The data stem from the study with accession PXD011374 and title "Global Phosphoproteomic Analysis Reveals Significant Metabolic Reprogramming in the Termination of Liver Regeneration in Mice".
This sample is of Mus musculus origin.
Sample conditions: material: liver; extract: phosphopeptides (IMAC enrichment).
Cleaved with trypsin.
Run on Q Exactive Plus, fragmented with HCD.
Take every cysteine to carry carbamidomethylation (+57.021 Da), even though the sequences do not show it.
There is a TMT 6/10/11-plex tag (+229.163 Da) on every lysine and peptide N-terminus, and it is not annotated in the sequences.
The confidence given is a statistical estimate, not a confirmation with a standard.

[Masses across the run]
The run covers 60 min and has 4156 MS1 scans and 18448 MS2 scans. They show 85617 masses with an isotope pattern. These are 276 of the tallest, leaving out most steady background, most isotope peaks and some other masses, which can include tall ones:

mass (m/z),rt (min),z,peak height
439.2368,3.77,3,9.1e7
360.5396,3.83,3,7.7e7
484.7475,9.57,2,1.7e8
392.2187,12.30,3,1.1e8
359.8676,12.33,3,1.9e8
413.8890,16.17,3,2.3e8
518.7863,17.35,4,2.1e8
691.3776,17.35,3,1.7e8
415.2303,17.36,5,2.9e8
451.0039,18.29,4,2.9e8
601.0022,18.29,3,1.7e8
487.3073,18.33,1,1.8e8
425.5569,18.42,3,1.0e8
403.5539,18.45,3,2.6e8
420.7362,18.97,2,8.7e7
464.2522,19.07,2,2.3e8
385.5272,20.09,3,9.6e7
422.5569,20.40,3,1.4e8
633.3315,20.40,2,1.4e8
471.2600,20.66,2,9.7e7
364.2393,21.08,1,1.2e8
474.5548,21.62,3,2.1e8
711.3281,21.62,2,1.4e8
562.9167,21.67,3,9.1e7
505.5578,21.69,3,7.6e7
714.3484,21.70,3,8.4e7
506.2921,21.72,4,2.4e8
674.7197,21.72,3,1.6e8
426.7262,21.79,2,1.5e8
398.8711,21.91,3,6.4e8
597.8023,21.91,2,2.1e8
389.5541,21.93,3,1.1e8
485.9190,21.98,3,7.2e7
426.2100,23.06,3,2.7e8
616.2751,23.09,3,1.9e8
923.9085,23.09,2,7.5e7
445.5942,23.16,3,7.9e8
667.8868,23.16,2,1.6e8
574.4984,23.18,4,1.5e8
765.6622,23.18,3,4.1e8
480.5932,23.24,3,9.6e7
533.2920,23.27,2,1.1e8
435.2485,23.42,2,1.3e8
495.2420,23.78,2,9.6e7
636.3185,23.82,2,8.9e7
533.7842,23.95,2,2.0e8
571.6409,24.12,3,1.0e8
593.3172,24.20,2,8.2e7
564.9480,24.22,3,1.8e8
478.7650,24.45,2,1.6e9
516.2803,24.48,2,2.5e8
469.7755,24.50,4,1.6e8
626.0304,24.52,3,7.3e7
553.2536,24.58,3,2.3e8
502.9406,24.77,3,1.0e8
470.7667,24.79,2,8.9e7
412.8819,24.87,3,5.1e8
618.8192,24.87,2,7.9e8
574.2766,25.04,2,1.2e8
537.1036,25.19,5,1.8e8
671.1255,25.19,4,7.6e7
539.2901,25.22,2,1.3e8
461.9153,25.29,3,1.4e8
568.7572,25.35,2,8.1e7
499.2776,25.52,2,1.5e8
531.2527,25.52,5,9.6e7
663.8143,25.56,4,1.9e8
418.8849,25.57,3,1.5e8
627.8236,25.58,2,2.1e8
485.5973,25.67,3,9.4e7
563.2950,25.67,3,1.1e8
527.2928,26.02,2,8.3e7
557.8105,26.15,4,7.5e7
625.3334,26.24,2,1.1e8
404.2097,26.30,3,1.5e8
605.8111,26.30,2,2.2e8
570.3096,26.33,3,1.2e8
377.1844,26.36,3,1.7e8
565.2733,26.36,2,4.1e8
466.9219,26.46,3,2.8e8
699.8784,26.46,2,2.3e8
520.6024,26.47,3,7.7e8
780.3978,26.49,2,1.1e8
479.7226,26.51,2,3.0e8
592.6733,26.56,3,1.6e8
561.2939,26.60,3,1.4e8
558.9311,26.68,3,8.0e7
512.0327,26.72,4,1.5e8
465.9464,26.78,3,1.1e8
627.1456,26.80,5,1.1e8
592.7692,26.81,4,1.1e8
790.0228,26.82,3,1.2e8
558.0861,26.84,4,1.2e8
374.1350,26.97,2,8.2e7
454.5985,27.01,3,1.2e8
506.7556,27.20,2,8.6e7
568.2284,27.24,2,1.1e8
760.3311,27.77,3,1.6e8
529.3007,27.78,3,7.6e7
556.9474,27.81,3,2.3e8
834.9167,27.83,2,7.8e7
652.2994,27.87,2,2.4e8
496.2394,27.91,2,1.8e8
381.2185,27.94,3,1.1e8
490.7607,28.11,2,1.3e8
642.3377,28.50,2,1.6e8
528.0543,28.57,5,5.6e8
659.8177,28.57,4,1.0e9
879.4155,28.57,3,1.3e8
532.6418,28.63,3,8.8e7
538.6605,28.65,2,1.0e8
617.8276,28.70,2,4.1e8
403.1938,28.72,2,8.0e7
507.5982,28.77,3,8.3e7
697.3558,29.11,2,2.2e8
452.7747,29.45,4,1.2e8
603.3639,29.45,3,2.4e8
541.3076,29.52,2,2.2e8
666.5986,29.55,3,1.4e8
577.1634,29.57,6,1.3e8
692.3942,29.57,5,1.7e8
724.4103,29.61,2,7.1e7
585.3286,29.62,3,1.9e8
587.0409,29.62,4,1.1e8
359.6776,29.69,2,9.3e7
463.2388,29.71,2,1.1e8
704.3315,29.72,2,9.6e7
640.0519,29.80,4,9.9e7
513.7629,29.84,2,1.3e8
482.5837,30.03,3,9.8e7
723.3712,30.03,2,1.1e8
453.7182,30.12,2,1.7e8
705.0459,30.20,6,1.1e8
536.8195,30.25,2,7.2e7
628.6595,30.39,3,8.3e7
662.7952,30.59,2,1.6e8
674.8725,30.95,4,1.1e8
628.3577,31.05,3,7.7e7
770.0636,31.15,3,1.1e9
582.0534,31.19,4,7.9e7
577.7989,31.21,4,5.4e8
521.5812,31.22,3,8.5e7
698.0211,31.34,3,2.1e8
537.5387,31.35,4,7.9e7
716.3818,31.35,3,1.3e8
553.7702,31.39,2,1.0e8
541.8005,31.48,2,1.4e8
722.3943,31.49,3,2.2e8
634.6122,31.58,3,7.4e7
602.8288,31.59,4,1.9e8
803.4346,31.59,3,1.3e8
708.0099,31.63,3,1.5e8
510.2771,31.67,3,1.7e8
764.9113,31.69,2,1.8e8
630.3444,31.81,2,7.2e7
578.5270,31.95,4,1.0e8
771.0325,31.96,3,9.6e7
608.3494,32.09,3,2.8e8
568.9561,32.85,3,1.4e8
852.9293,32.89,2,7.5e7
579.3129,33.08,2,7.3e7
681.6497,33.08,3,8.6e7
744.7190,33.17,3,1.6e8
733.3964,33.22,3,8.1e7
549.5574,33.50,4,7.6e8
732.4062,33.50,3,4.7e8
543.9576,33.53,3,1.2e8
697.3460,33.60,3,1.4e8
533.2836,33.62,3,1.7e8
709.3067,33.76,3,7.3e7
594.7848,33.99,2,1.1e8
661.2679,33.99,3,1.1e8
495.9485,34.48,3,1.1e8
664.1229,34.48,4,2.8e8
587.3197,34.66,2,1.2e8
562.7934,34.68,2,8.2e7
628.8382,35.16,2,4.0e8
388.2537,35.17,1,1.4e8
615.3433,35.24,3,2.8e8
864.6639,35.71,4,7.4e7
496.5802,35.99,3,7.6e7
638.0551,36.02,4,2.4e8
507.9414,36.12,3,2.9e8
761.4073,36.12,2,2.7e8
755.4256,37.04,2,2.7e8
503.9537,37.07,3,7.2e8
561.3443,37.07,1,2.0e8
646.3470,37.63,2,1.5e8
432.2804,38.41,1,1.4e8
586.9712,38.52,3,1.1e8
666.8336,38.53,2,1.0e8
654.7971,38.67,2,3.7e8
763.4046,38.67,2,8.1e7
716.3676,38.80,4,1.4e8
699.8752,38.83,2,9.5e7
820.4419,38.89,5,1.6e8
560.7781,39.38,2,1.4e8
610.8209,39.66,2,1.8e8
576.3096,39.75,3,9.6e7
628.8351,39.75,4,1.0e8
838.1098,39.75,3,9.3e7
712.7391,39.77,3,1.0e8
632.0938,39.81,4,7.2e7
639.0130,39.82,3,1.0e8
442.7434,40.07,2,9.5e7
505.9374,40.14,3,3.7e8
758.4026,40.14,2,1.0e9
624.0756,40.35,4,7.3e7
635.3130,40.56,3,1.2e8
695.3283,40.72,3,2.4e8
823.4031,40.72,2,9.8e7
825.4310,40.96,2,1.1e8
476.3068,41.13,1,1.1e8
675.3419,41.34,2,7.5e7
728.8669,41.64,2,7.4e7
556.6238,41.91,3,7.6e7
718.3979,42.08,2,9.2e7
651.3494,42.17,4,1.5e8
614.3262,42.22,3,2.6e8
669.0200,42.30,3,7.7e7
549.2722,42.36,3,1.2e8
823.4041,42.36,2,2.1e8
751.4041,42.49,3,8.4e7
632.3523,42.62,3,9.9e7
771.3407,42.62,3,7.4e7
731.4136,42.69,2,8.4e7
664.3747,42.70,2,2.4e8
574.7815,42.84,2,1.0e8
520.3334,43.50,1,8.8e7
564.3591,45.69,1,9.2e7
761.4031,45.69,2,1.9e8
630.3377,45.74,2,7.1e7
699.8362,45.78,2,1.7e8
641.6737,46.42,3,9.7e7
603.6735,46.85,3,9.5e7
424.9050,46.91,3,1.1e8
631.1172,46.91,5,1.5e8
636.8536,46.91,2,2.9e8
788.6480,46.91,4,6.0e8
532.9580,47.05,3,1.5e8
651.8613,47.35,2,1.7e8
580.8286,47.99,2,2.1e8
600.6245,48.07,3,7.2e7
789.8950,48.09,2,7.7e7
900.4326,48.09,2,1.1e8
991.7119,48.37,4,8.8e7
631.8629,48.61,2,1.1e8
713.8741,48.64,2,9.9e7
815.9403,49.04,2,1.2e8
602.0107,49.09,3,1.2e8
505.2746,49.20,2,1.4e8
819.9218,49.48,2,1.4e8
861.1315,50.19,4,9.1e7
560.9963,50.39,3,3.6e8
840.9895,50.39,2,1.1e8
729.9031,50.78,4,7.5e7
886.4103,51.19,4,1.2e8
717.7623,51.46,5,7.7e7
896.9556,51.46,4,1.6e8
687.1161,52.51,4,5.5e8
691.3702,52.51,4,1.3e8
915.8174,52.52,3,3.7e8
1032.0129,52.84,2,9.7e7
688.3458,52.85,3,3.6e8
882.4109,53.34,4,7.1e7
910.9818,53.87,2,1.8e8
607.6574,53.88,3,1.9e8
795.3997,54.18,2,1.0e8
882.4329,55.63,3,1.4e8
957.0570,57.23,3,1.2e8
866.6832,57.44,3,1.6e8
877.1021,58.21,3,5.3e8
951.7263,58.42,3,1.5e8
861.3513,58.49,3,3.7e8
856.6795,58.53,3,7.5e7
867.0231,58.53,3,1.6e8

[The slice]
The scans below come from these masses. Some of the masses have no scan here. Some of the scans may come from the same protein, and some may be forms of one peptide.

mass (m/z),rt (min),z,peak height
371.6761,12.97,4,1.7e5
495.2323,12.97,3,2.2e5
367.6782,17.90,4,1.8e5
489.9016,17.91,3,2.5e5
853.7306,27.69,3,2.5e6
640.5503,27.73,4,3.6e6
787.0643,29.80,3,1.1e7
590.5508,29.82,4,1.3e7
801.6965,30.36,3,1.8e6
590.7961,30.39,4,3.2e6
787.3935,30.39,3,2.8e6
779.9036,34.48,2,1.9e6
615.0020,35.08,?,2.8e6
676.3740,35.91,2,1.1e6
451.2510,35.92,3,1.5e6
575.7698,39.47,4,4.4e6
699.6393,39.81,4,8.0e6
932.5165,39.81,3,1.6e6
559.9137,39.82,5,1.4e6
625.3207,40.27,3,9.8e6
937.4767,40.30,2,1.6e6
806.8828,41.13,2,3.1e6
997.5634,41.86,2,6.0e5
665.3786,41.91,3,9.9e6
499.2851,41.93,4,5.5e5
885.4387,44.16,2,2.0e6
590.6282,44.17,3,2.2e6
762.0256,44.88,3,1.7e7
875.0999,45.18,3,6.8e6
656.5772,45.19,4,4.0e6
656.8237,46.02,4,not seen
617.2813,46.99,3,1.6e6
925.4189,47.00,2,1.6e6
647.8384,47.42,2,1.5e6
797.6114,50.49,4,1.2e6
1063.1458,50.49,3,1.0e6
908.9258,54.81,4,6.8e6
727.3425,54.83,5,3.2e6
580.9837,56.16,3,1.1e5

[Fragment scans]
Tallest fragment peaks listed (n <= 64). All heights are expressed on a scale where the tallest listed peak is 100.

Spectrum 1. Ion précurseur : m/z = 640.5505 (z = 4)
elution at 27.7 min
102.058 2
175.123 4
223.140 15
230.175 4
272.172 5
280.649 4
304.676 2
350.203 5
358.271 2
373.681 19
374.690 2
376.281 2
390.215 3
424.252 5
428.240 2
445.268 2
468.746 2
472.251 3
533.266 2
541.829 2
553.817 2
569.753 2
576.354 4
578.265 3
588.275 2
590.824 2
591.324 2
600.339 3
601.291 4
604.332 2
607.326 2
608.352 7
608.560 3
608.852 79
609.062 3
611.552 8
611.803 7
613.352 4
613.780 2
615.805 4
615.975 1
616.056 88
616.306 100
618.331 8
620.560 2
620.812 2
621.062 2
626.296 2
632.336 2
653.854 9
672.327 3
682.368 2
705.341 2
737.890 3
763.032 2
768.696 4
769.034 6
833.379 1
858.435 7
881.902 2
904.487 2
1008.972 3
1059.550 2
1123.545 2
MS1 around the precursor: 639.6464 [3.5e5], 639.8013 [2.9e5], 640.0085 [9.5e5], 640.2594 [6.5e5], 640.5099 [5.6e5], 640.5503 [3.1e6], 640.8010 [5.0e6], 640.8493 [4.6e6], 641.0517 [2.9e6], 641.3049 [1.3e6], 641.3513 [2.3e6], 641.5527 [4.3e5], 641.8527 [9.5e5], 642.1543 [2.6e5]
Candidates: {"ESPRPPAAAEAPAGS(ph)DGEDGGRR": "90%"}
Protein: La-related protein 1 (Larp1, Q6ZQ58)
Marked peaks:
616.306,precursor-H3PO4(4+)+i
616.056,precursor-H3PO4(4+)
373.681,y7(2+)
653.854,b11(2+)
618.331,b10(2+)
858.435,b16-H3PO4(2+)
350.203,b4(2+)
280.649,y5(2+)
1008.972,b19-H3PO4(2+)
390.215,b5-NH3(2+)
578.265,y12-H3PO4(2+)
737.890,b13(2+)
613.780,y13-H3PO4(2+)
428.240,b2-H2O
881.902,y19-H3PO4(2+)
682.368,b4-NH3
553.817,b9(2+)
445.268,y4
833.379,y18-H3PO4(2+)

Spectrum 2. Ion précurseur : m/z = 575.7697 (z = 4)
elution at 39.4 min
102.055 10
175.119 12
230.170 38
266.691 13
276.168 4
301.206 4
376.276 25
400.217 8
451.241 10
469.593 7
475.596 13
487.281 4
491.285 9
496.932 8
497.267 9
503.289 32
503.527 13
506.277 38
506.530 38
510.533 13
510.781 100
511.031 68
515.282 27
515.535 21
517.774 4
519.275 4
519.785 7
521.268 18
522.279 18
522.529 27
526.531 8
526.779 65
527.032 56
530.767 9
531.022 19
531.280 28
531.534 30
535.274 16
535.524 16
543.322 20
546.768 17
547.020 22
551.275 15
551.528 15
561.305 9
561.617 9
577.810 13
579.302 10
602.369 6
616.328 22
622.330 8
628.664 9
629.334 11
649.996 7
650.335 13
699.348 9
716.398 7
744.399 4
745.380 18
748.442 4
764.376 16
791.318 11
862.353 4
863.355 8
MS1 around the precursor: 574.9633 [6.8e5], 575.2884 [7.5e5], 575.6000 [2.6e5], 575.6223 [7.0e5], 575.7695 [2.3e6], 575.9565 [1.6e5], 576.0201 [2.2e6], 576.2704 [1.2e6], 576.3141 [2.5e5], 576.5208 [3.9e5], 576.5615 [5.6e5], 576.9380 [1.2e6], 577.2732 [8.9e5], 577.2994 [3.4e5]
Candidates: {"AWEERAS(ph)LSS(ph)M(ox)DRK": "45%", "AWEERAS(ph)LS(ph)SM(ox)DRK": "40%"}
Positional isomers that this scan does not fully resolve.
Protein: Transporter (Slc6a12, Q8VCS9)
Marked peaks under the best match:
230.170,whole tag
376.276,y1
616.328,b3
521.268,b7-H3PO4(2+)
745.380,b4
551.275,precursor-H3PO4(4+)
551.528,precursor-H3PO4(4+)+i
266.691,y2(2+)
577.810,b8-H3PO4(2+)
451.241,b5(2+)
102.055,Imm-E
301.206,b1
487.281,b2

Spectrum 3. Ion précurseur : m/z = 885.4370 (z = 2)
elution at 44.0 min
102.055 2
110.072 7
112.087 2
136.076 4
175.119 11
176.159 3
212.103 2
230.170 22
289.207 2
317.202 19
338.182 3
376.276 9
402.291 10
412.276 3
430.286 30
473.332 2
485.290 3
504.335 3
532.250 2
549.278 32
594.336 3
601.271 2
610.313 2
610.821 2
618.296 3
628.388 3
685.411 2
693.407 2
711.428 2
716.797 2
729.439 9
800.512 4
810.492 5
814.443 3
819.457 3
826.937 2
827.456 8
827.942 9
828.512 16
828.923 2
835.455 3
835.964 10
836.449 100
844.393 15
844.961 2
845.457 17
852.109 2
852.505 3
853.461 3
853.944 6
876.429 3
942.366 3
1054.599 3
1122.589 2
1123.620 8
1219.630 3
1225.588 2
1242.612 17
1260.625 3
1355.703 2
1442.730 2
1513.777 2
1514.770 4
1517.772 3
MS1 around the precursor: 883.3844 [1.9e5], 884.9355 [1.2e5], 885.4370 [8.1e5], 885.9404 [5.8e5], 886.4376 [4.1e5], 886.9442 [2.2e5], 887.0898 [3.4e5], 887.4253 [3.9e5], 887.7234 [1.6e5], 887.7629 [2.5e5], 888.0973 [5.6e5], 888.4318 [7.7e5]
Candidates: {"SLPTTVPES(ph)PNYR": "99%"}
Protein: La-related protein 1 (Larp1, Q6ZQ58)
Marked peaks:
836.449,precursor-H3PO4(2+)
549.278,y4
430.286,b2
230.170,whole tag
317.202,b1
1242.612,y11-H3PO4
844.393,y7-H3PO4
175.119,y1
402.291,a2
729.439,b5
1123.620,b9-H3PO4
810.492,b6-H2O
136.076,Imm-Y
338.182,y2
412.276,b2-H2O
942.366,y7
618.296,y5-H3PO4
628.388,b4
876.429,precursor-H2O(2+)
1054.599,b8
289.207,a1
711.428,b5-H2O
532.250,y4-NH3
212.103,internal-PN
102.055,Imm-E
1355.703,y12-H3PO4
112.087,Imm-R-NH3

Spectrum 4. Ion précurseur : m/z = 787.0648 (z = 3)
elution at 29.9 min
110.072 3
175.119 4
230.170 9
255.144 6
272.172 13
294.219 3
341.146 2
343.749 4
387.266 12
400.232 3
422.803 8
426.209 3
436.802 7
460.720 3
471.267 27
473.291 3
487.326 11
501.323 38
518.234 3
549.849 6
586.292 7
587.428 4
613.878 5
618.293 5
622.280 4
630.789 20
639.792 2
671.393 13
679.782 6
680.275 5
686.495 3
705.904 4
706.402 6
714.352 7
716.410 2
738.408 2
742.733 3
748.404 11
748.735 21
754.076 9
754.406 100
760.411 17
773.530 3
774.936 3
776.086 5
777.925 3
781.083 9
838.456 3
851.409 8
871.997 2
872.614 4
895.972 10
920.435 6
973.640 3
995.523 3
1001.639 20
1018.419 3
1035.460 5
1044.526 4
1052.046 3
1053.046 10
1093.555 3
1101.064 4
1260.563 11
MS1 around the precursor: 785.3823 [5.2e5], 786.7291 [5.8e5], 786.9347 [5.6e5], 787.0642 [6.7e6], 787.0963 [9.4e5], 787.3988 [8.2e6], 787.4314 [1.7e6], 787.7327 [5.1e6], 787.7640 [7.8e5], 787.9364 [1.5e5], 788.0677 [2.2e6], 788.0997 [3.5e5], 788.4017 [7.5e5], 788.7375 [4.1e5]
Candidates: {"KVSVEPQDS(ph)HQDAQPR": "99%"}
Protein: Solute carrier organic anion transporter family member 2B1 (Slco2b1, Q8BXB6)
Marked peaks:
754.406,precursor-H3PO4(3+)
501.323,b5(2+)
471.267,y4
630.789,y11-H3PO4(2+)
1001.639,b5
671.393,b8(2+)
272.172,y2
387.266,b3(2+)
1260.563,y11-H3PO4
895.972,b12-H3PO4(2+)
230.170,whole tag
851.409,y7
714.352,y6
586.292,y5
436.802,b4(2+)
920.435,y8-H3PO4
706.402,b9-H3PO4(2+)+i
549.849,b6(2+)
255.144,y2-NH3
679.782,y11(2+)
613.878,b7(2+)
1035.460,y9-H3PO4
705.904,b9-H3PO4(2+)
343.749,b2(2+)
175.119,y1
587.428,b1
995.523,b14-H3PO4(2+)
1018.419,y8
518.234,y9-H3PO4(2+)
294.219,b1(2+)
426.209,y7(2+)
773.530,b3
460.720,y8-H3PO4(2+)
686.495,b2
838.456,b11-H3PO4(2+)
400.232,y3
110.072,Imm-H
973.640,a5
341.146,internal-PQD

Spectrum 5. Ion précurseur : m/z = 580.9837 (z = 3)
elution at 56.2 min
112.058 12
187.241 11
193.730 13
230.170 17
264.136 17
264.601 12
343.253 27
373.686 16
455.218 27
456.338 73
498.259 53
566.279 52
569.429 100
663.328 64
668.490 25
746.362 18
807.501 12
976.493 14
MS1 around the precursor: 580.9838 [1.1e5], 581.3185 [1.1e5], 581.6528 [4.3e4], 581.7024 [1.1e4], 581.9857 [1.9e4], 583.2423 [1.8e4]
Candidates: {"ILIVTQT(ph)PPYMR": "98%"}
Protein: La-related protein 1 (Larp1, Q6ZQ58)
Marked peaks:
456.338,b2
663.328,y5
566.279,y4
343.253,b1
668.490,b4
746.362,y6-H3PO4
230.170,whole tag
373.686,y6-H3PO4(2+)

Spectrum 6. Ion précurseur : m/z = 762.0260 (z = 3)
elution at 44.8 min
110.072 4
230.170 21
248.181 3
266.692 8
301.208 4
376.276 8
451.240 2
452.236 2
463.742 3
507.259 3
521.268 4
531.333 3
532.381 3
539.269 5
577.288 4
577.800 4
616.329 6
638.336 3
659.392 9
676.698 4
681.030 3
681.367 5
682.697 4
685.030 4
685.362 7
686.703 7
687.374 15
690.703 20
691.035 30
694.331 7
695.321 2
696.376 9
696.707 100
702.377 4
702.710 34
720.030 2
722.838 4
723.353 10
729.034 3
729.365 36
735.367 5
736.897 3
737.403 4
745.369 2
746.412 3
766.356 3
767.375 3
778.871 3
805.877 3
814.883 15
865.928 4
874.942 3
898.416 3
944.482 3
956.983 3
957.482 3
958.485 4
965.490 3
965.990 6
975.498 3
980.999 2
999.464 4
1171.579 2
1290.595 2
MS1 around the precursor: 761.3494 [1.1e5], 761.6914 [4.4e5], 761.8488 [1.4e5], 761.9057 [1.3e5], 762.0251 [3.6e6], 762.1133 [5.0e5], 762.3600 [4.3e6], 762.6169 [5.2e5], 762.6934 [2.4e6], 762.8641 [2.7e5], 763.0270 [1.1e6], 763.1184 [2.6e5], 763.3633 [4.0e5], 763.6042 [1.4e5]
Candidates: {"AWEERAS(ph)LSS(ph)MDRK": "60%", "AWEERAS(ph)LS(ph)SMDRK": "35%", "AWEERASLS(ph)S(ph)MDRK": "5%"}
Positional isomers that this scan does not fully resolve.
Protein: Transporter (Slc6a12, Q8VCS9)
Marked peaks under the best match:
729.365,precursor-H3PO4(3+)
230.170,whole tag
266.692,y2(2+)
376.276,y1
616.329,b3
301.208,b1
521.268,b7-H3PO4(2+)
532.381,y2
745.369,b4
451.240,b5(2+)

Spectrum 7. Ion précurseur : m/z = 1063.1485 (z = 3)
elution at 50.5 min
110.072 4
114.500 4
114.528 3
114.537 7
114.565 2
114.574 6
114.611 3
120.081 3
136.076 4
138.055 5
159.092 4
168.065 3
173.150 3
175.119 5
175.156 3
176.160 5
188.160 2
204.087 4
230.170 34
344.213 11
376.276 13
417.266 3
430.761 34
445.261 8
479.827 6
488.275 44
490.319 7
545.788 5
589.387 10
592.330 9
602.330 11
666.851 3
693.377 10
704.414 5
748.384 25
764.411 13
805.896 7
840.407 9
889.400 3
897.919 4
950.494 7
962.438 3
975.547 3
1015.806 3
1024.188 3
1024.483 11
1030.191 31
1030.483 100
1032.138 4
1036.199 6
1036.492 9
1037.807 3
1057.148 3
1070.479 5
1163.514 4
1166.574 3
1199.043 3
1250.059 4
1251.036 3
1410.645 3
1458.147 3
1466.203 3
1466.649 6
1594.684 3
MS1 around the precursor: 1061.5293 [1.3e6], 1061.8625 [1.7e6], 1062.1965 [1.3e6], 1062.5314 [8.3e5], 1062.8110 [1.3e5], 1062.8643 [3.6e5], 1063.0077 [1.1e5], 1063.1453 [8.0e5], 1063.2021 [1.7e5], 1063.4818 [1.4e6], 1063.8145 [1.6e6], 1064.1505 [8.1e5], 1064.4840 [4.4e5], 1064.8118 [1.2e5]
Candidates: {"NTFTAWSEEDS(ph)DYEIDDRDVNK": "99%"}
Protein: La-related protein 1 (Larp1, Q6ZQ58)
Marked peaks:
1030.483,precursor-H3PO4(3+)
488.275,y6(2+)
430.761,y5(2+)
230.170,whole tag
748.384,y10(2+)
764.411,b5
376.276,y1
602.330,y8(2+)
344.213,b1
693.377,b4
589.387,y3
592.330,b3
840.407,y12-H3PO4(2+)
445.261,b2
950.494,b6
805.896,y11(2+)
490.319,y2
545.788,y7(2+)
1070.479,y16-H3PO4(2+)
704.414,y4
159.092,Imm-W
136.076,Imm-Y
897.919,y13-H3PO4(2+)
1163.514,y17-H3PO4(2+)
1410.645,b10
1166.574,b8
962.438,y14-H3PO4(2+)
1594.684,b12-H3PO4
666.851,y9(2+)
1251.036,b19-H3PO4(2+)
889.400,y12(2+)
975.547,y6
417.266,a2
1057.148,precursor-H2O(3+)
1199.043,y18-H3PO4(2+)
120.081,Imm-F

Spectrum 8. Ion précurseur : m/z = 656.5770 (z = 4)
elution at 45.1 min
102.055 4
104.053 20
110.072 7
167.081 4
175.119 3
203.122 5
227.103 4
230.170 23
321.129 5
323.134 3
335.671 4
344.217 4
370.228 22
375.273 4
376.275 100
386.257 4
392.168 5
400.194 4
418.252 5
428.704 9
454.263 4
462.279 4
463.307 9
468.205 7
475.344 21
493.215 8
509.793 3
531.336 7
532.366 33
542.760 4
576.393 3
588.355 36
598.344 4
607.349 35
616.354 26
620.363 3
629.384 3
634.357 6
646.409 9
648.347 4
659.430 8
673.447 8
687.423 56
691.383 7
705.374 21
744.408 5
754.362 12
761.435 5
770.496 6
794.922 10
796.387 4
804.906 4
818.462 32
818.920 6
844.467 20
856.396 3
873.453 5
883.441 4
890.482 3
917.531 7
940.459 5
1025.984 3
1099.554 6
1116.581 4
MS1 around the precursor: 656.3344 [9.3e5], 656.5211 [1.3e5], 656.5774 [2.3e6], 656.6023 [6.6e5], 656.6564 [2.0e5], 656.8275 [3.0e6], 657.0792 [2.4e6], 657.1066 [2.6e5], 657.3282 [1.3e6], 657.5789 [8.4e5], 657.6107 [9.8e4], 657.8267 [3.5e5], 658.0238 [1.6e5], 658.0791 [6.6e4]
Candidates: {"STIGVMVTAS(ph)HNPEEDNGVK": "90%", "STIGVMVT(ph)ASHNPEEDNGVK": "5%"}
Positional isomers that this scan does not fully resolve.
Protein: Phosphoacetylglucosamine mutase (Pgm3, Q9CYR6)
Marked peaks under the best match:
376.275,y1
687.423,b5
588.355,b4
532.366,y3
818.462,b6
230.170,whole tag
475.344,y2
705.374,b12-H3PO4(2+)
104.053,Imm-M
754.362,b12(2+)
646.409,y4
659.430,a5
917.531,b7
531.336,b3
110.072,Imm-H
1099.554,y8-NH3
761.435,y5
940.459,b16-H3PO4(2+)
418.252,b2
744.408,y5-NH3
873.453,y6-NH3
227.103,internal-PE
1116.581,y8
648.347,b11-H3PO4(2+)
102.055,Imm-E
890.482,y6
629.384,y4-NH3
1025.984,b18-H3PO4(2+)

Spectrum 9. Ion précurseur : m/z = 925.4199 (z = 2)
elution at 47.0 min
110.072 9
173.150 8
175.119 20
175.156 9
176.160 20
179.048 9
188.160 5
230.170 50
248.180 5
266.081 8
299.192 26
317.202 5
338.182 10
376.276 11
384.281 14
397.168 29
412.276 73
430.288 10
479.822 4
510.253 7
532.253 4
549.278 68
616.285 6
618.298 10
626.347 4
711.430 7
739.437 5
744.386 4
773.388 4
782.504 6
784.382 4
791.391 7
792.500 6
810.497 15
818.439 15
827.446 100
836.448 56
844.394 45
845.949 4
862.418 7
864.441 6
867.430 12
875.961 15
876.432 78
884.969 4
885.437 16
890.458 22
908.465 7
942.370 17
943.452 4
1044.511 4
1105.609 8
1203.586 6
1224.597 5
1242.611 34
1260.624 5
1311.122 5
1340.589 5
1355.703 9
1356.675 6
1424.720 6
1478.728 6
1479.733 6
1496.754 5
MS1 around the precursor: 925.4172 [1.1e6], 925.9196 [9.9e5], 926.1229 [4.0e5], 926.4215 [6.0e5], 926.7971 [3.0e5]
Relative to scan 3, the neutral mass is about 79.97 Da heavier. The peaks in common include scan 3's y1, y2, y4 and y7. Moved by the same mass: scan 3's b1 to 397.168, b2 to 510.253.
Candidates: {"S(ph)LPTTVPES(ph)PNYR": "99%"}
Protein: La-related protein 1 (Larp1, Q6ZQ58)
Marked peaks:
876.432,precursor-H3PO4(2+)
412.276,b2-H3PO4
549.278,y4
230.170,whole tag
844.394,y7-H3PO4
1242.611,y11-H3PO4
397.168,b1
890.458,b6-H2O
175.119,y1
942.370,y7
810.497,b6-H3PO4
618.298,y5-H3PO4
338.182,y2
1355.703,y12-H3PO4
711.430,b5-H3PO4
510.253,b2
908.465,b6
791.391,b5-H2O
1203.586,b9-H3PO4
1340.589,y11
1044.511,y9-H3PO4
532.253,y4-NH3

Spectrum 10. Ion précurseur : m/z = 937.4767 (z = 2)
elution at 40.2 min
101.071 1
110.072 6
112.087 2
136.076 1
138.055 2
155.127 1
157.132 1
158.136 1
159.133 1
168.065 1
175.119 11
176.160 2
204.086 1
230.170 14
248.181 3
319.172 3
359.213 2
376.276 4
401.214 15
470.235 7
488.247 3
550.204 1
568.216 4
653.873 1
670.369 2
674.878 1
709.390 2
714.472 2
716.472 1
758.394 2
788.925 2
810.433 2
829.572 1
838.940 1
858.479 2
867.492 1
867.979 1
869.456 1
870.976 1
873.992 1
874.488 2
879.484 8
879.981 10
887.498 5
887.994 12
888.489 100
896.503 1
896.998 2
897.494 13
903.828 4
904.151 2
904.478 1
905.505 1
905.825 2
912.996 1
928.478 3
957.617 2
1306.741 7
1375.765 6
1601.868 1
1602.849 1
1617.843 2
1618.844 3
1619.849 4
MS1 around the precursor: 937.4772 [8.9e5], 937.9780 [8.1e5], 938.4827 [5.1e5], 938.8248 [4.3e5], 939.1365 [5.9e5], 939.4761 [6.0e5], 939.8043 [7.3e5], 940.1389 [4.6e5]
Candidates: {"EKLQSFDS(ph)PER": "99%"}
Protein: RNA binding motif protein 6 (Rbm6, S4R1W5)
Marked peaks:
888.489,precursor-H3PO4(2+)
401.214,y3
230.170,whole tag
175.119,y1
1306.741,b7
470.235,y4-H3PO4
1375.765,b8-H3PO4
568.216,y4
928.478,precursor-H2O(2+)
709.390,y10-H3PO4(2+)
112.087,Imm-R-NH3
957.617,b4
359.213,b1
716.472,b2
653.873,b7(2+)
550.204,y4-H2O
1601.868,b10-H3PO4
101.071,Imm-Q

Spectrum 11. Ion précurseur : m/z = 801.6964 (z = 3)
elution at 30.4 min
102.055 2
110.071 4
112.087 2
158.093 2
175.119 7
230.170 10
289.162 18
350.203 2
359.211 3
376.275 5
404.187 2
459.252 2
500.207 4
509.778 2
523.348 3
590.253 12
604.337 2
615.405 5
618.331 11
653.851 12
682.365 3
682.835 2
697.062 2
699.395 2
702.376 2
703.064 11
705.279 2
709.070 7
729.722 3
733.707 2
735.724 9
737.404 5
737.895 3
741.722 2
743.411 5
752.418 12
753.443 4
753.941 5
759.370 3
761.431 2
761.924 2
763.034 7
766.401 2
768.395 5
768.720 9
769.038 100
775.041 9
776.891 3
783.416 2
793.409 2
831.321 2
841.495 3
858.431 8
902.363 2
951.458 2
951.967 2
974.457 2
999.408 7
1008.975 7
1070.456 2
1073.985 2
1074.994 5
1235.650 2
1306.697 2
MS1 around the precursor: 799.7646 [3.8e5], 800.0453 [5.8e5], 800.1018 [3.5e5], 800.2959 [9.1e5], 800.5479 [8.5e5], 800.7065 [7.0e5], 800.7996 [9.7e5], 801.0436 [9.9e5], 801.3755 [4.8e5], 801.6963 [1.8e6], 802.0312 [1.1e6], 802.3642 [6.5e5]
Relative to scan 1, this peptide measures about 156.11 Da lighter. Shared peaks include scan 1's b4(2+), b10(2+), b11(2+) and b13(2+). Moved by the same mass: that scan's y4 to 289.162 (y3 here).
Candidates: {"ESPRPPAAAEAPAGS(ph)DGEDGGR": "99%"}
Protein: La-related protein 1 (Larp1, Q6ZQ58)
Marked peaks:
769.038,precursor-H3PO4(3+)
289.162,y3
590.253,y6
653.851,b11(2+)
618.331,b10(2+)
230.170,whole tag
858.431,b16-H3PO4(2+)
175.119,y1
999.408,y11-H3PO4
1008.975,b19-H3PO4(2+)
500.207,y11-H3PO4(2+)
682.365,b4-NH3
359.211,b1
737.895,b13(2+)
404.187,y4
1070.456,y12-H3PO4
951.967,b18-H3PO4(2+)+i
1306.697,b11
702.376,b12(2+)
699.395,b4
112.087,Imm-R-NH3
902.363,y10-H3PO4
102.055,Imm-E
831.321,y9-H3PO4
1235.650,b10
951.458,b18-H3PO4(2+)
705.279,y7
158.093,y1-NH3
509.778,b8-NH3(2+)
766.401,b14(2+)
350.203,b4(2+)

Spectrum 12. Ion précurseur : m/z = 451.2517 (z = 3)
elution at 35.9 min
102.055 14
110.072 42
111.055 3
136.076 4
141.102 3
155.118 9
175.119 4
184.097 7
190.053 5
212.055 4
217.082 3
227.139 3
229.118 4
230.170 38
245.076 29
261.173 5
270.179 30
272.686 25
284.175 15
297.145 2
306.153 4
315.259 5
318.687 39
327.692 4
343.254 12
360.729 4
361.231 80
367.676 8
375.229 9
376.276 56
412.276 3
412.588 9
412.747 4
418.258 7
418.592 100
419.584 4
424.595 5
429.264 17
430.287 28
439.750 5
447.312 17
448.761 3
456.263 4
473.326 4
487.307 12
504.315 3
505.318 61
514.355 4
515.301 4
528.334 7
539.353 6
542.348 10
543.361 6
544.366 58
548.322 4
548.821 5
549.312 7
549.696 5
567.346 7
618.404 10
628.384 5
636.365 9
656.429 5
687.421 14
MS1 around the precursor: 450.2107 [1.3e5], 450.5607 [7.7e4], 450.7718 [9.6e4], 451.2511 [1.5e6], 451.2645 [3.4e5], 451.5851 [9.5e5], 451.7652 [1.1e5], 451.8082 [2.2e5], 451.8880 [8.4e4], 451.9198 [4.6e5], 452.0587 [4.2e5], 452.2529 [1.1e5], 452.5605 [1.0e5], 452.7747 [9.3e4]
Candidates: {"LSHS(ph)IEK": "99%"}
Protein: Retinol dehydrogenase 7 (Rdh7, O88451)
Marked peaks:
418.592,precursor-H3PO4(3+)
505.318,y2
376.276,y1
110.072,Imm-H
318.687,b4-H3PO4(2+)
230.170,whole tag
430.287,b2
284.175,b3(2+)
687.421,y4-H3PO4
102.055,Imm-E
343.254,b1
487.307,y2-H2O
618.404,y3
636.365,b4-H3PO4
375.229,b5-H3PO4(2+)
367.676,b4(2+)
567.346,b3
539.353,a3
439.750,b6-H3PO4(2+)
315.259,a1
456.263,y6-H3PO4(2+)
412.747,y5-H3PO4(2+)
412.276,b2-H2O

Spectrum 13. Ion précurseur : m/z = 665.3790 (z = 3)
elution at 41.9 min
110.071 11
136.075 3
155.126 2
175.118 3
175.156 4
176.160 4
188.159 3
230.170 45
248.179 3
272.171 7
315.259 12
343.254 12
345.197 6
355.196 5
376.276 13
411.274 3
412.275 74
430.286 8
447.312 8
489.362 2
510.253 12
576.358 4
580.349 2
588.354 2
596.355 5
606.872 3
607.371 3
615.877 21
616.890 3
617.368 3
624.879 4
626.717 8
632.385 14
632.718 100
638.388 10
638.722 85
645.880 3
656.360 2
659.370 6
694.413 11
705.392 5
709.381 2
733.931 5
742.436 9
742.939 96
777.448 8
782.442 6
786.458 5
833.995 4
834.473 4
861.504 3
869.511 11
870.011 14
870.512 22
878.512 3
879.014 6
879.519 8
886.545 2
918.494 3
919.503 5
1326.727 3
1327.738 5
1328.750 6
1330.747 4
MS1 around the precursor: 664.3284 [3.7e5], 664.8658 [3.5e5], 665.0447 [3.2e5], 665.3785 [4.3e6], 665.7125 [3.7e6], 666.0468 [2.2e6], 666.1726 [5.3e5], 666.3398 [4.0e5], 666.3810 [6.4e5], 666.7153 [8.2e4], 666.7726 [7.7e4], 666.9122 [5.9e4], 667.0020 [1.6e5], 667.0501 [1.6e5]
Candidates: {"IS(ph)PPVKEEEAK": "99%"}
Protein: Zinc finger CCCH domain-containing protein 14 (Zc3h14, Q8BJ05)
Marked peaks:
632.718,precursor-H3PO4(3+)
742.939,y9(2+)
412.275,b2-H3PO4
230.170,whole tag
376.276,y1
343.254,b1
315.259,a1
510.253,b2
694.413,y8(2+)
430.286,y2-NH3
777.448,y10-H3PO4(2+)
447.312,y2
659.370,precursor-H2O(3+)
596.355,y6(2+)
705.392,y4
733.931,y9-H2O(2+)
576.358,y3

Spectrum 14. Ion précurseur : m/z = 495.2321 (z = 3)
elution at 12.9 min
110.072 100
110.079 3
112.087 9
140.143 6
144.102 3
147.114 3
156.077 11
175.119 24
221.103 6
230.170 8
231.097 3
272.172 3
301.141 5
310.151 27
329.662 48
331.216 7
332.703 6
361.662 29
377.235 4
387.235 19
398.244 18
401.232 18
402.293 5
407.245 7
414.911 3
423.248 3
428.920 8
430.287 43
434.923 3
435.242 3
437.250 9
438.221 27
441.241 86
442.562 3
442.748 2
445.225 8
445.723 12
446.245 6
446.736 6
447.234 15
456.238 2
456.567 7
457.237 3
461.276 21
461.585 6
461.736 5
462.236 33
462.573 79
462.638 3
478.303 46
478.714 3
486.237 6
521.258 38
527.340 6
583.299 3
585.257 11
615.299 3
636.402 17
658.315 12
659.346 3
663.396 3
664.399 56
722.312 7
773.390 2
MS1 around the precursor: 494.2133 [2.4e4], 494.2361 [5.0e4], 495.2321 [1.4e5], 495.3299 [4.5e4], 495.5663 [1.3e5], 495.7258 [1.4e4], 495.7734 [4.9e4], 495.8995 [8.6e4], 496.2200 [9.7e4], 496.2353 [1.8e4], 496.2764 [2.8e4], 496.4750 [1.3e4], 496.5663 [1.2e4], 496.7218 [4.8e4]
Candidates: {"TVPHHM(ox)GHS(ph)R": "99%"}
Protein: Selenocysteine insertion sequence-binding protein 2-like (Secisbp2l, Q6A098)
Marked peaks:
110.072,Imm-H
462.573,precursor-H3PO4(3+)
664.399,b4
430.287,b2
361.662,y6-H3PO4(2+)
438.221,y4-H3PO4
175.119,y1
401.232,b5(2+)
636.402,a4
585.257,y5-H3PO4
112.087,Imm-R-NH3
230.170,whole tag
331.216,b1
722.312,y6-H3PO4
332.703,b4(2+)
527.340,b3
402.293,a2
478.714,y8-H3PO4(2+)

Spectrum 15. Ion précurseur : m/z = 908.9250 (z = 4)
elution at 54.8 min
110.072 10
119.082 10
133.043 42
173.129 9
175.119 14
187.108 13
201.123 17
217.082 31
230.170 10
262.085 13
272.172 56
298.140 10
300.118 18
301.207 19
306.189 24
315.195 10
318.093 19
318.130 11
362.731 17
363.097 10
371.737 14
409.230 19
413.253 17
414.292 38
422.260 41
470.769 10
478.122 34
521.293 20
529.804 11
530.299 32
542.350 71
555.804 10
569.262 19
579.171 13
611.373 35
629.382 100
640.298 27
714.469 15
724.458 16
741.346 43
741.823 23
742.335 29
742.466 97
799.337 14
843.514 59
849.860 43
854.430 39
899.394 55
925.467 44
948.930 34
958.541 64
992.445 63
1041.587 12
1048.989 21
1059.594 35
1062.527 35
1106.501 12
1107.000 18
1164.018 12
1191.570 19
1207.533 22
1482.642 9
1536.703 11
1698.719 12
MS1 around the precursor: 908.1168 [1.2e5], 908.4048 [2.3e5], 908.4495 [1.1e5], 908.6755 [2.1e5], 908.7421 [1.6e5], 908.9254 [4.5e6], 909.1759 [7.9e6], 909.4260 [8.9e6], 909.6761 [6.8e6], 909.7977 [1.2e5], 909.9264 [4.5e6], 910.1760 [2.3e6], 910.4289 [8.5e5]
Candidates: {"AIQSLTDTCSDDLSVVTDCMEHALTACHPR": "99%"}
Protein: Retinol dehydrogenase 7 (Rdh7, O88451)
Marked peaks:
629.382,b4
742.466,b5
542.350,b3
958.541,b7
992.445,y17(2+)
843.514,b6
272.172,y2
899.394,y15(2+)
925.467,y8
849.860,y14(2+)
741.346,y6
133.043,Imm-C(cam)
854.430,y7
414.292,b2
1062.527,y9
1059.594,b8
611.373,b4-H2O
478.122,internal-CSDD
948.930,y16(2+)
217.082,internal-TD
640.298,y5
741.823,y12(2+)
1207.533,y21(2+)
1048.989,y18(2+)
569.262,y4
1191.570,y10
318.093,internal-SDD
409.230,y3
301.207,b1
300.118,internal-TDT-H2O
1107.000,y19(2+)+i
201.123,internal-SL
724.458,b5-H2O
714.469,a5
175.119,y1
799.337,y13(2+)
262.085,internal-TC
187.108,internal-SV
1698.719,y14
1106.501,y19(2+)
1041.587,b8-H2O
1164.018,y20(2+)
318.130,internal-TDT
1536.703,b12
110.072,Imm-H
363.097,internal-CSD
230.170,whole tag
1482.642,y12
173.129,internal-SL-CO

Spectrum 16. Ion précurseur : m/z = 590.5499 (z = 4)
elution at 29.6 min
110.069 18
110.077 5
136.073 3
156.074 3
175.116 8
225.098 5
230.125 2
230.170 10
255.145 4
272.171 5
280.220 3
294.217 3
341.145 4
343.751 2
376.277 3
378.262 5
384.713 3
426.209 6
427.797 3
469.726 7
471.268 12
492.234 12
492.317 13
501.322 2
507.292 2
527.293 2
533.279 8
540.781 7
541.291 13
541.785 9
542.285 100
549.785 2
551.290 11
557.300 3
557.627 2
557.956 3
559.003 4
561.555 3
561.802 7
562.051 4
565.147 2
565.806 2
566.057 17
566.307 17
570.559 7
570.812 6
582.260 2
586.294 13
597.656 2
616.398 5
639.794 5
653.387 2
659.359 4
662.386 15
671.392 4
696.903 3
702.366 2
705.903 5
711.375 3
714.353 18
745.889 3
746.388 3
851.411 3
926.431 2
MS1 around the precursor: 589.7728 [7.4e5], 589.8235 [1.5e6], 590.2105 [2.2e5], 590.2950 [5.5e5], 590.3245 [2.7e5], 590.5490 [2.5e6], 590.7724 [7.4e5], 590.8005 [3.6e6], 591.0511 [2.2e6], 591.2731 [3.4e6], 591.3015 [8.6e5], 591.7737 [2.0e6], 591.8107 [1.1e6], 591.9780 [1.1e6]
Same neutral mass as scan 4, at another charge and at about the same time. A modification may sit on another residue here, which would move the fragments between the two sites. Shared peaks include scan 4's b1(2+), b2(2+), y2, y4, y5, y6, y7 and y7(2+).
Candidates: {"KVS(ph)VEPQDSHQDAQPR": "99%"}
Protein: Solute carrier organic anion transporter family member 2B1 (Slco2b1, Q8BXB6)
Marked peaks:
110.069,Imm-H
714.353,y6
566.057,precursor-H3PO4(4+)
566.307,precursor-H3PO4(4+)+i
662.386,b8-H3PO4(2+)
492.317,b5-H3PO4(2+)
586.294,y5
471.268,y4
230.170,whole tag
469.726,y8(2+)
426.209,y7(2+)
705.903,b9-H3PO4(2+)
378.262,b3-H3PO4(2+)
272.171,y2
639.794,y11(2+)
341.145,internal-PQD
255.145,y2-NH3
711.375,b8(2+)
851.411,y7
427.797,b4-H3PO4(2+)
746.388,b9-H2O(2+)+i
745.889,b9-H2O(2+)
294.217,b1(2+)
343.751,b2(2+)
582.260,y10-H2O(2+)
702.366,b8-H2O(2+)

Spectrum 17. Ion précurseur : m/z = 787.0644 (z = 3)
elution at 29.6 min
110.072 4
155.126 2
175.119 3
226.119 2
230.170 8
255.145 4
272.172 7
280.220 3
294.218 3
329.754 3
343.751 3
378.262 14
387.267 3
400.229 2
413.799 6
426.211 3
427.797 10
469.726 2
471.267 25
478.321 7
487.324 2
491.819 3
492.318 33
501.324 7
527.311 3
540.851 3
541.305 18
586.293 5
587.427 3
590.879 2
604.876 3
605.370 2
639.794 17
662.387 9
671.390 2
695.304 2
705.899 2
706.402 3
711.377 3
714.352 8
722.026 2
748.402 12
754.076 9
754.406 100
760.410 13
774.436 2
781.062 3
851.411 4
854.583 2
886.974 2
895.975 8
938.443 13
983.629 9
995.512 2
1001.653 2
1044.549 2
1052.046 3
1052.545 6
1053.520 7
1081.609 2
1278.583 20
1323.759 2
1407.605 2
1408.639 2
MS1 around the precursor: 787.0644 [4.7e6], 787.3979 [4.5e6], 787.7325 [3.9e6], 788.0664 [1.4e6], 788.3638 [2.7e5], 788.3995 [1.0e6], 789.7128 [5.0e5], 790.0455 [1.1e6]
The same neutral mass as scan 16, at another charge and at about the same time. Shared peaks include scan 16's y2, y4, y5, y6, y7, y7(2+), y8(2+) and y11(2+).
Candidates: {"KVS(ph)VEPQDSHQDAQPR": "99%"}
Protein: Solute carrier organic anion transporter family member 2B1 (Slco2b1, Q8BXB6)
Marked peaks:
754.406,precursor-H3PO4(3+)
492.318,b5-H3PO4(2+)
471.267,y4
1278.583,y11
541.305,b5(2+)
639.794,y11(2+)
378.262,b3-H3PO4(2+)
938.443,y8
427.797,b4-H3PO4(2+)
983.629,b5-H3PO4
662.387,b8-H3PO4(2+)
714.352,y6
230.170,whole tag
895.975,b12-H3PO4(2+)
272.172,y2
586.293,y5
255.145,y2-NH3
851.411,y7
110.072,Imm-H
343.751,b2(2+)
175.119,y1
781.062,precursor-H2O(3+)
587.427,b1
426.211,y7(2+)
604.876,b7-H3PO4(2+)
540.851,b6-H3PO4(2+)
294.218,b1(2+)
706.402,b9-H3PO4(2+)+i
711.377,b8(2+)
469.726,y8(2+)
705.899,b9-H3PO4(2+)
854.583,b4-H3PO4
995.512,b14-H3PO4(2+)
226.119,internal-PQ
400.229,y3
1081.609,b5
774.436,b10-H3PO4(2+)
1323.759,b8-H3PO4
695.304,y12-H2O(2+)

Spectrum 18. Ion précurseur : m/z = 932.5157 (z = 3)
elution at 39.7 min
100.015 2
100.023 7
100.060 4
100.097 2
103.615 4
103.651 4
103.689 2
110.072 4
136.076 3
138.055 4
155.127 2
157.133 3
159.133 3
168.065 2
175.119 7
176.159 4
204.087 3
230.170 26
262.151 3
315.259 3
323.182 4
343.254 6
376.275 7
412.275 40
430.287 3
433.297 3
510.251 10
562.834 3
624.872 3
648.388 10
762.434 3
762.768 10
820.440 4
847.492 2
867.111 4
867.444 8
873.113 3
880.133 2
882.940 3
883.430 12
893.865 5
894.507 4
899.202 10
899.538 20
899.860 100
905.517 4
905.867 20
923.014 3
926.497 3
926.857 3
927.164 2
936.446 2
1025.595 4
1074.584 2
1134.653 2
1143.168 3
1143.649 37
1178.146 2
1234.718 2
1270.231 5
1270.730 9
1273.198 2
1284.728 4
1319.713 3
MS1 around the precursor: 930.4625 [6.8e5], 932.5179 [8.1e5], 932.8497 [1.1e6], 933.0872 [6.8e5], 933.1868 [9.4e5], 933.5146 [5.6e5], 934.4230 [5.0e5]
Against scan 13, the neutral mass is about 801.41 Da heavier. The peaks in common include that scan's b1, b2 and y1. Moved by the same mass, divided by the ion's charge: that scan's y9(2+) to 1143.649 (y15(2+) here).
Candidates: {"IS(ph)PPVKEEEAKGDNTGK": "90%"}
Protein: Zinc finger CCCH domain-containing protein 14 (Zc3h14, Q8BJ05)
Marked peaks:
899.860,precursor-H3PO4(3+)
412.275,b2-H3PO4
1143.649,y15(2+)
230.170,whole tag
762.768,y15(3+)
648.388,y4
510.251,b2
376.275,y1
343.254,b1
820.440,y6
1025.595,b13-H3PO4(2+)
315.259,a1
624.872,y8(2+)
433.297,y2
1134.653,y15-H2O(2+)
1074.584,b13(2+)

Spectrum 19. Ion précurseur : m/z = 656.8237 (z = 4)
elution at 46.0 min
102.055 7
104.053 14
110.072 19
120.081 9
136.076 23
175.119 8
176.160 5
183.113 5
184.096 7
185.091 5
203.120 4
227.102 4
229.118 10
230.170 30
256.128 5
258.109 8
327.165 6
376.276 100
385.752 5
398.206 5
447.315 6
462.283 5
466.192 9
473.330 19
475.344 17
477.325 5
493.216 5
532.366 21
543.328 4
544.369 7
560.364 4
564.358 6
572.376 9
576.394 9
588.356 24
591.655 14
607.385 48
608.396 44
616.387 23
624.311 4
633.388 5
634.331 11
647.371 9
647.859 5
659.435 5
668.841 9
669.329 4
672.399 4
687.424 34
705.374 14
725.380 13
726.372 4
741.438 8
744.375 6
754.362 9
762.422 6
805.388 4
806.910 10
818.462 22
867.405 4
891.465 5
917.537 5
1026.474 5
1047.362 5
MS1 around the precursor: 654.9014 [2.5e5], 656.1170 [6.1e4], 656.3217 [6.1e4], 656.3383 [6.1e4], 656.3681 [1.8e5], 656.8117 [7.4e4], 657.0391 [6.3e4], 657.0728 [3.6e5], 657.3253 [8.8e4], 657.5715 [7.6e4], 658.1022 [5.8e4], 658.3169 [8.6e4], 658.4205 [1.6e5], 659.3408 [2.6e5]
Relative to scan 8, this peptide measures about 0.99 Da heavier. The peaks in common include that scan's b4, b5, b6, b7, b12(2+), y1, y2 and y3. Shifted by that mass: scan 8's y5 to 762.422, y6 to 891.465.
Candidates: {"STIGVMVT(ph)ASHNPEEDN(deam)GVK": "90%"}
Protein: Phosphoacetylglucosamine mutase (Pgm3, Q9CYR6)
Marked peaks:
376.276,y1
687.424,b5
230.170,whole tag
588.356,b4
818.462,b6
532.366,y3
110.072,Imm-H
475.344,y2
705.374,b12-H3PO4(2+)
104.053,Imm-M
754.362,b12(2+)
102.055,Imm-E
762.422,y5
1026.474,b18-H3PO4(2+)
891.465,y6
917.537,b7
805.388,y13-H3PO4(2+)
560.364,a4
867.405,b14(2+)

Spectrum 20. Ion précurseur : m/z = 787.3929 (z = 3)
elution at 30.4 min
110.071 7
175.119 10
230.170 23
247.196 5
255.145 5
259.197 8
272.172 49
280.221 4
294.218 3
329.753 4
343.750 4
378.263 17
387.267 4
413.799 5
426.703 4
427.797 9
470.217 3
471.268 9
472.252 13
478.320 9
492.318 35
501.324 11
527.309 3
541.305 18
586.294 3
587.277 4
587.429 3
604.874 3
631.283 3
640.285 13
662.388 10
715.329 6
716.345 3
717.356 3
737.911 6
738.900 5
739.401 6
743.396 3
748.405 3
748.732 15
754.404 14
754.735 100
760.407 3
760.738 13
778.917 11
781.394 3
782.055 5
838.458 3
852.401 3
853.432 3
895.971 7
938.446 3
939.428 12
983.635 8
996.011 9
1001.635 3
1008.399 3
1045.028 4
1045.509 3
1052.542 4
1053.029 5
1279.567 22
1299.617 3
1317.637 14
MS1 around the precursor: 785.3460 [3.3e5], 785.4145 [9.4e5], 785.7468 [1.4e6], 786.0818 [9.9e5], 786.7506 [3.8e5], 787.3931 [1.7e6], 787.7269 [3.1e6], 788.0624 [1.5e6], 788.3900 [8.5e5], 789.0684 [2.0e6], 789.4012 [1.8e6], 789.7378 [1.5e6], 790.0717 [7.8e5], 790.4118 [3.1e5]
Candidates: {"KVS(ph)VEPQDSHQDAQPR via the M+1 peak": "85%", "KVSVEPQDS(ph)HQDAQ(deam)PR": "10%"}
Protein: Solute carrier organic anion transporter family member 2B1 (Slco2b1, Q8BXB6)
Marked peaks under the best match:
754.735,precursor-H3PO4(3+)+i
272.172,y2
492.318,b5-H3PO4(2+)
230.170,whole tag
541.305,b5(2+)
378.263,b3-H3PO4(2+)
754.404,precursor-H3PO4(3+)
175.119,y1
662.388,b8-H3PO4(2+)
471.268,y4
427.797,b4-H3PO4(2+)
983.635,b5-H3PO4
895.971,b12-H3PO4(2+)
110.071,Imm-H
255.145,y2-NH3
343.750,b2(2+)
294.218,b1(2+)
587.429,b1
586.294,y5
838.458,b11-H3PO4(2+)
781.394,precursor-NH3(3+)
938.446,y8
604.874,b7-H3PO4(2+)
631.283,y11-NH3(2+)

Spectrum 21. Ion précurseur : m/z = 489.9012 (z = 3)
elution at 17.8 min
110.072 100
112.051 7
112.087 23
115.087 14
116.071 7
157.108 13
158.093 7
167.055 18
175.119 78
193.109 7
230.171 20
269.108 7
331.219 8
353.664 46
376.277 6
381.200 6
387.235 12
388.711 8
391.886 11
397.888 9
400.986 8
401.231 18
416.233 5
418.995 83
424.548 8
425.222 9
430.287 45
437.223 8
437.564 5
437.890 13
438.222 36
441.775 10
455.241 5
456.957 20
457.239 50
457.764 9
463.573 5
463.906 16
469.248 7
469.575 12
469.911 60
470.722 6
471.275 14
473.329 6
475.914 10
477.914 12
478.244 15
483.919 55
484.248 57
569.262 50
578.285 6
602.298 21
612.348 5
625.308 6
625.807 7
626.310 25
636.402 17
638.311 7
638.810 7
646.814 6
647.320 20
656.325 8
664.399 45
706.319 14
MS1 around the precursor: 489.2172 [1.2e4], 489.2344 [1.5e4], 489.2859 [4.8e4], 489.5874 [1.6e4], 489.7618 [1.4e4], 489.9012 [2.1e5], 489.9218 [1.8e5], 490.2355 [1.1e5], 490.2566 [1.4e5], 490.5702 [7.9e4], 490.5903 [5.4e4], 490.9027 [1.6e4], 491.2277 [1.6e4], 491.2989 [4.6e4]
Relative to scan 14, the neutral mass is about 15.99 Da lighter. Shared peaks include that scan's b1, b2, b4, b5(2+) and y1.
Candidates: {"TVPHHMGHS(ph)R": "99%"}
Protein: Selenocysteine insertion sequence-binding protein 2-like (Secisbp2l, Q6A098)
Marked peaks:
110.072,Imm-H
175.119,y1
457.239,precursor-H3PO4(3+)
569.262,y5-H3PO4
353.664,y6-H3PO4(2+)
664.399,b4
430.287,b2
438.222,y4-H3PO4
112.087,Imm-R-NH3
230.171,whole tag
401.231,b5(2+)
636.402,a4
706.319,y6-H3PO4
157.108,y1-H2O
331.219,b1
269.108,internal-HM
158.093,y1-NH3
381.200,y3-H3PO4
470.722,y8-H3PO4(2+)

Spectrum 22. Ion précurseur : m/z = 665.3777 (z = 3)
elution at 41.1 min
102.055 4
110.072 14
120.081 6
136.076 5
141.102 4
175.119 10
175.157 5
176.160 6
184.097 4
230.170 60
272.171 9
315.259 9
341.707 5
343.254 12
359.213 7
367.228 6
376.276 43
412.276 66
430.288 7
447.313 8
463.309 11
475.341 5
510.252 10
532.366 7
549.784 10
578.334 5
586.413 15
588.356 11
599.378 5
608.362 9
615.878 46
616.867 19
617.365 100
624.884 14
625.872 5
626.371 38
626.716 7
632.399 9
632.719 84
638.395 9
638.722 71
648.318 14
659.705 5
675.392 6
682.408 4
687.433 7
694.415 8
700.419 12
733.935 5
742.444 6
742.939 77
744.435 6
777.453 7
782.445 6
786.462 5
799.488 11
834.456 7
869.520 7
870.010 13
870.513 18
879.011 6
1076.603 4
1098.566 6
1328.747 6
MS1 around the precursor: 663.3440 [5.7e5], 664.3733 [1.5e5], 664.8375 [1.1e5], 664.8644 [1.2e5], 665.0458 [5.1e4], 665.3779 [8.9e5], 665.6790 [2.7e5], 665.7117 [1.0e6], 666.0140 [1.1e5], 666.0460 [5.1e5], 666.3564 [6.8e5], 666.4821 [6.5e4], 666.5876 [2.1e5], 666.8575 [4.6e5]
The same precursor as scan 13. Recurring here: that scan's b1, b2, y1, y2, y8(2+) and y9(2+).
Candidates: {"IS(ph)PPVKEEEAK": "99%"}
Protein: Zinc finger CCCH domain-containing protein 14 (Zc3h14, Q8BJ05)
Marked peaks:
632.719,precursor-H3PO4(3+)
742.939,y9(2+)
412.276,b2-H3PO4
230.170,whole tag
376.276,y1
343.254,b1
510.252,b2
315.259,a1
694.415,y8(2+)
447.313,y2
777.453,y10-H3PO4(2+)
430.288,y2-NH3
659.705,precursor-NH3(3+)
733.935,y9-H2O(2+)
102.055,Imm-E

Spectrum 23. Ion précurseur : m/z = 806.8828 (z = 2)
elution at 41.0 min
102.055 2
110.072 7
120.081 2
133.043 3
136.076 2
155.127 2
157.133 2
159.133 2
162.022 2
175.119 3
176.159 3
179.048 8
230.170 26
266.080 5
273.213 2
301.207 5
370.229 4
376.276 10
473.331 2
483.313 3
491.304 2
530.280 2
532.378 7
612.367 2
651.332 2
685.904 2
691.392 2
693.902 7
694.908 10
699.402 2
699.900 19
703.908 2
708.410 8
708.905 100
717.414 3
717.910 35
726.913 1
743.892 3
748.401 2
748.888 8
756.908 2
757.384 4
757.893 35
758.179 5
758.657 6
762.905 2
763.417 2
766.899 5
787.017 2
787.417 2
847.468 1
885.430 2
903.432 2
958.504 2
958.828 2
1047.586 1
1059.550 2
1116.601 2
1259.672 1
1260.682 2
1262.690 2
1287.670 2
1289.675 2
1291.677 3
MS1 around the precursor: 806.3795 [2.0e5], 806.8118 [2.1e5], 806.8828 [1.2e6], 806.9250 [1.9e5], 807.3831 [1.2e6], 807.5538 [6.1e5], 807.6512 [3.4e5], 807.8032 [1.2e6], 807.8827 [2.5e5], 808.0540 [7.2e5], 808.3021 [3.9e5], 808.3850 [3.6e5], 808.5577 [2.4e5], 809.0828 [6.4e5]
Candidates: {"AS(ph)LSS(ph)MDRK": "75%", "AS(ph)LS(ph)SMDRK": "25%"}
Positional isomers that this scan does not fully resolve.
Protein: Transporter (Slc6a12, Q8VCS9)
Marked peaks under the best match:
757.893,precursor-H3PO4(2+)
230.170,whole tag
376.276,y1
532.378,y2
301.207,b1
370.229,b2-H3PO4
483.313,b3-H3PO4
273.213,a1
1047.586,y7-H3PO4
847.468,y5-H3PO4

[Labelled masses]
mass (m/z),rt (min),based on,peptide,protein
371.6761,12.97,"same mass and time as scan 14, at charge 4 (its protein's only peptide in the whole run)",TVPHHM(ox)GHS(ph)R,Secisbp2l (rests on one peptide)
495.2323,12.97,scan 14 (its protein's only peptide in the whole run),TVPHHM(ox)GHS(ph)R,Secisbp2l (rests on one peptide)
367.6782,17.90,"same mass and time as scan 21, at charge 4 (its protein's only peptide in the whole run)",TVPHHMGHS(ph)R,Secisbp2l (rests on one peptide)
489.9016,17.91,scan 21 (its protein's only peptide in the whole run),TVPHHMGHS(ph)R,Secisbp2l (rests on one peptide)
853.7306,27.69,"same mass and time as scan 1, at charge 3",ESPRPPAAAEAPAGS(ph)DGEDGGRR,Larp1
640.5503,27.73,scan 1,ESPRPPAAAEAPAGS(ph)DGEDGGRR,Larp1
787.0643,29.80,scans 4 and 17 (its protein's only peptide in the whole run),KVSVEPQDS(ph)HQDAQPR,Slco2b1 (rests on one peptide)
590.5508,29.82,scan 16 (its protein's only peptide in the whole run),KVS(ph)VEPQDSHQDAQPR,Slco2b1 (rests on one peptide)
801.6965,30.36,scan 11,ESPRPPAAAEAPAGS(ph)DGEDGGR,Larp1
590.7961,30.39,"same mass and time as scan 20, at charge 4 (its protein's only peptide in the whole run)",KVS(ph)VEPQDSHQDAQPR via the M+1 peak (modification uncertain),Slco2b1 (rests on one peptide)
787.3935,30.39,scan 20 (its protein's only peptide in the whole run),KVS(ph)VEPQDSHQDAQPR via the M+1 peak (modification uncertain),Slco2b1 (rests on one peptide)
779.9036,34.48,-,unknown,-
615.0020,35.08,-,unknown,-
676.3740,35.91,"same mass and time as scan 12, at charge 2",LSHS(ph)IEK,Rdh7
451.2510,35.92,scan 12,LSHS(ph)IEK,Rdh7
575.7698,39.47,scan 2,AWEERAS(ph)LSS(ph)M(ox)DRK (site uncertain),Slc6a12
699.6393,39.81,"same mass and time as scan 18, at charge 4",IS(ph)PPVKEEEAKGDNTGK,Zc3h14
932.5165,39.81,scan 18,IS(ph)PPVKEEEAKGDNTGK,Zc3h14
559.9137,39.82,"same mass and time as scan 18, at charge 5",IS(ph)PPVKEEEAKGDNTGK,Zc3h14
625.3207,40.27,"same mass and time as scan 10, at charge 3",EKLQSFDS(ph)PER,Rbm6
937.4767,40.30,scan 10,EKLQSFDS(ph)PER,Rbm6
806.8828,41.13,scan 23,AS(ph)LSS(ph)MDRK (site uncertain),Slc6a12
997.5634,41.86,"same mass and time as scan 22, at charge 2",IS(ph)PPVKEEEAK,Zc3h14
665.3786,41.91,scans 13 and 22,IS(ph)PPVKEEEAK,Zc3h14
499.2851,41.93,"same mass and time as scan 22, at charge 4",IS(ph)PPVKEEEAK,Zc3h14
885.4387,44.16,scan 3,SLPTTVPES(ph)PNYR,Larp1
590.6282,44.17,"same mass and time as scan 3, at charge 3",SLPTTVPES(ph)PNYR,Larp1
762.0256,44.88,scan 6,AWEERAS(ph)LSS(ph)MDRK (site uncertain),Slc6a12
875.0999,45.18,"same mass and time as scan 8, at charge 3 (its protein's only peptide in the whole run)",STIGVMVTAS(ph)HNPEEDNGVK (site uncertain),Pgm3 (rests on one peptide)
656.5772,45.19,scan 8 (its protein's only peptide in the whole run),STIGVMVTAS(ph)HNPEEDNGVK (site uncertain),Pgm3 (rests on one peptide)
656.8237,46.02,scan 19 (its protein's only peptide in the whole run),STIGVMVT(ph)ASHNPEEDN(deam)GVK,Pgm3 (rests on one peptide)
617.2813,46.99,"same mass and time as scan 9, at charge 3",S(ph)LPTTVPES(ph)PNYR,Larp1
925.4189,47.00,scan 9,S(ph)LPTTVPES(ph)PNYR,Larp1
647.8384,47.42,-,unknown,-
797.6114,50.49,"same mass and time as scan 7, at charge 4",NTFTAWSEEDS(ph)DYEIDDRDVNK,Larp1
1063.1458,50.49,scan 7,NTFTAWSEEDS(ph)DYEIDDRDVNK,Larp1
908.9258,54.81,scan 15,AIQSLTDTCSDDLSVVTDCMEHALTACHPR,Rdh7
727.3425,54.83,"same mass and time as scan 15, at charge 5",AIQSLTDTCSDDLSVVTDCMEHALTACHPR,Rdh7
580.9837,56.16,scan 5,ILIVTQT(ph)PPYMR,Larp1

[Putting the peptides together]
- Scans 1, 3, 5, 7, 9 and 11: 5 peptides of La-related protein 1 (Larp1, Q6ZQ58). These scans cover residues 67-89, 598-631 and 743-755 of its 1072 residues.
- Scans 2, 6 and 23: 2 peptides of Transporter (Slc6a12, Q8VCS9). These scans cover residues 5-18 of its 628 residues.
- Scans 12 and 15: 2 peptides of Retinol dehydrogenase 7 (Rdh7, O88451). These scans cover residues 218-224 and 248-277 of its 316 residues.
- Scans 13, 18 and 22: 2 peptides of Zinc finger CCCH domain-containing protein 14 (Zc3h14, Q8BJ05). These scans cover residues 408-424 of its 735 residues.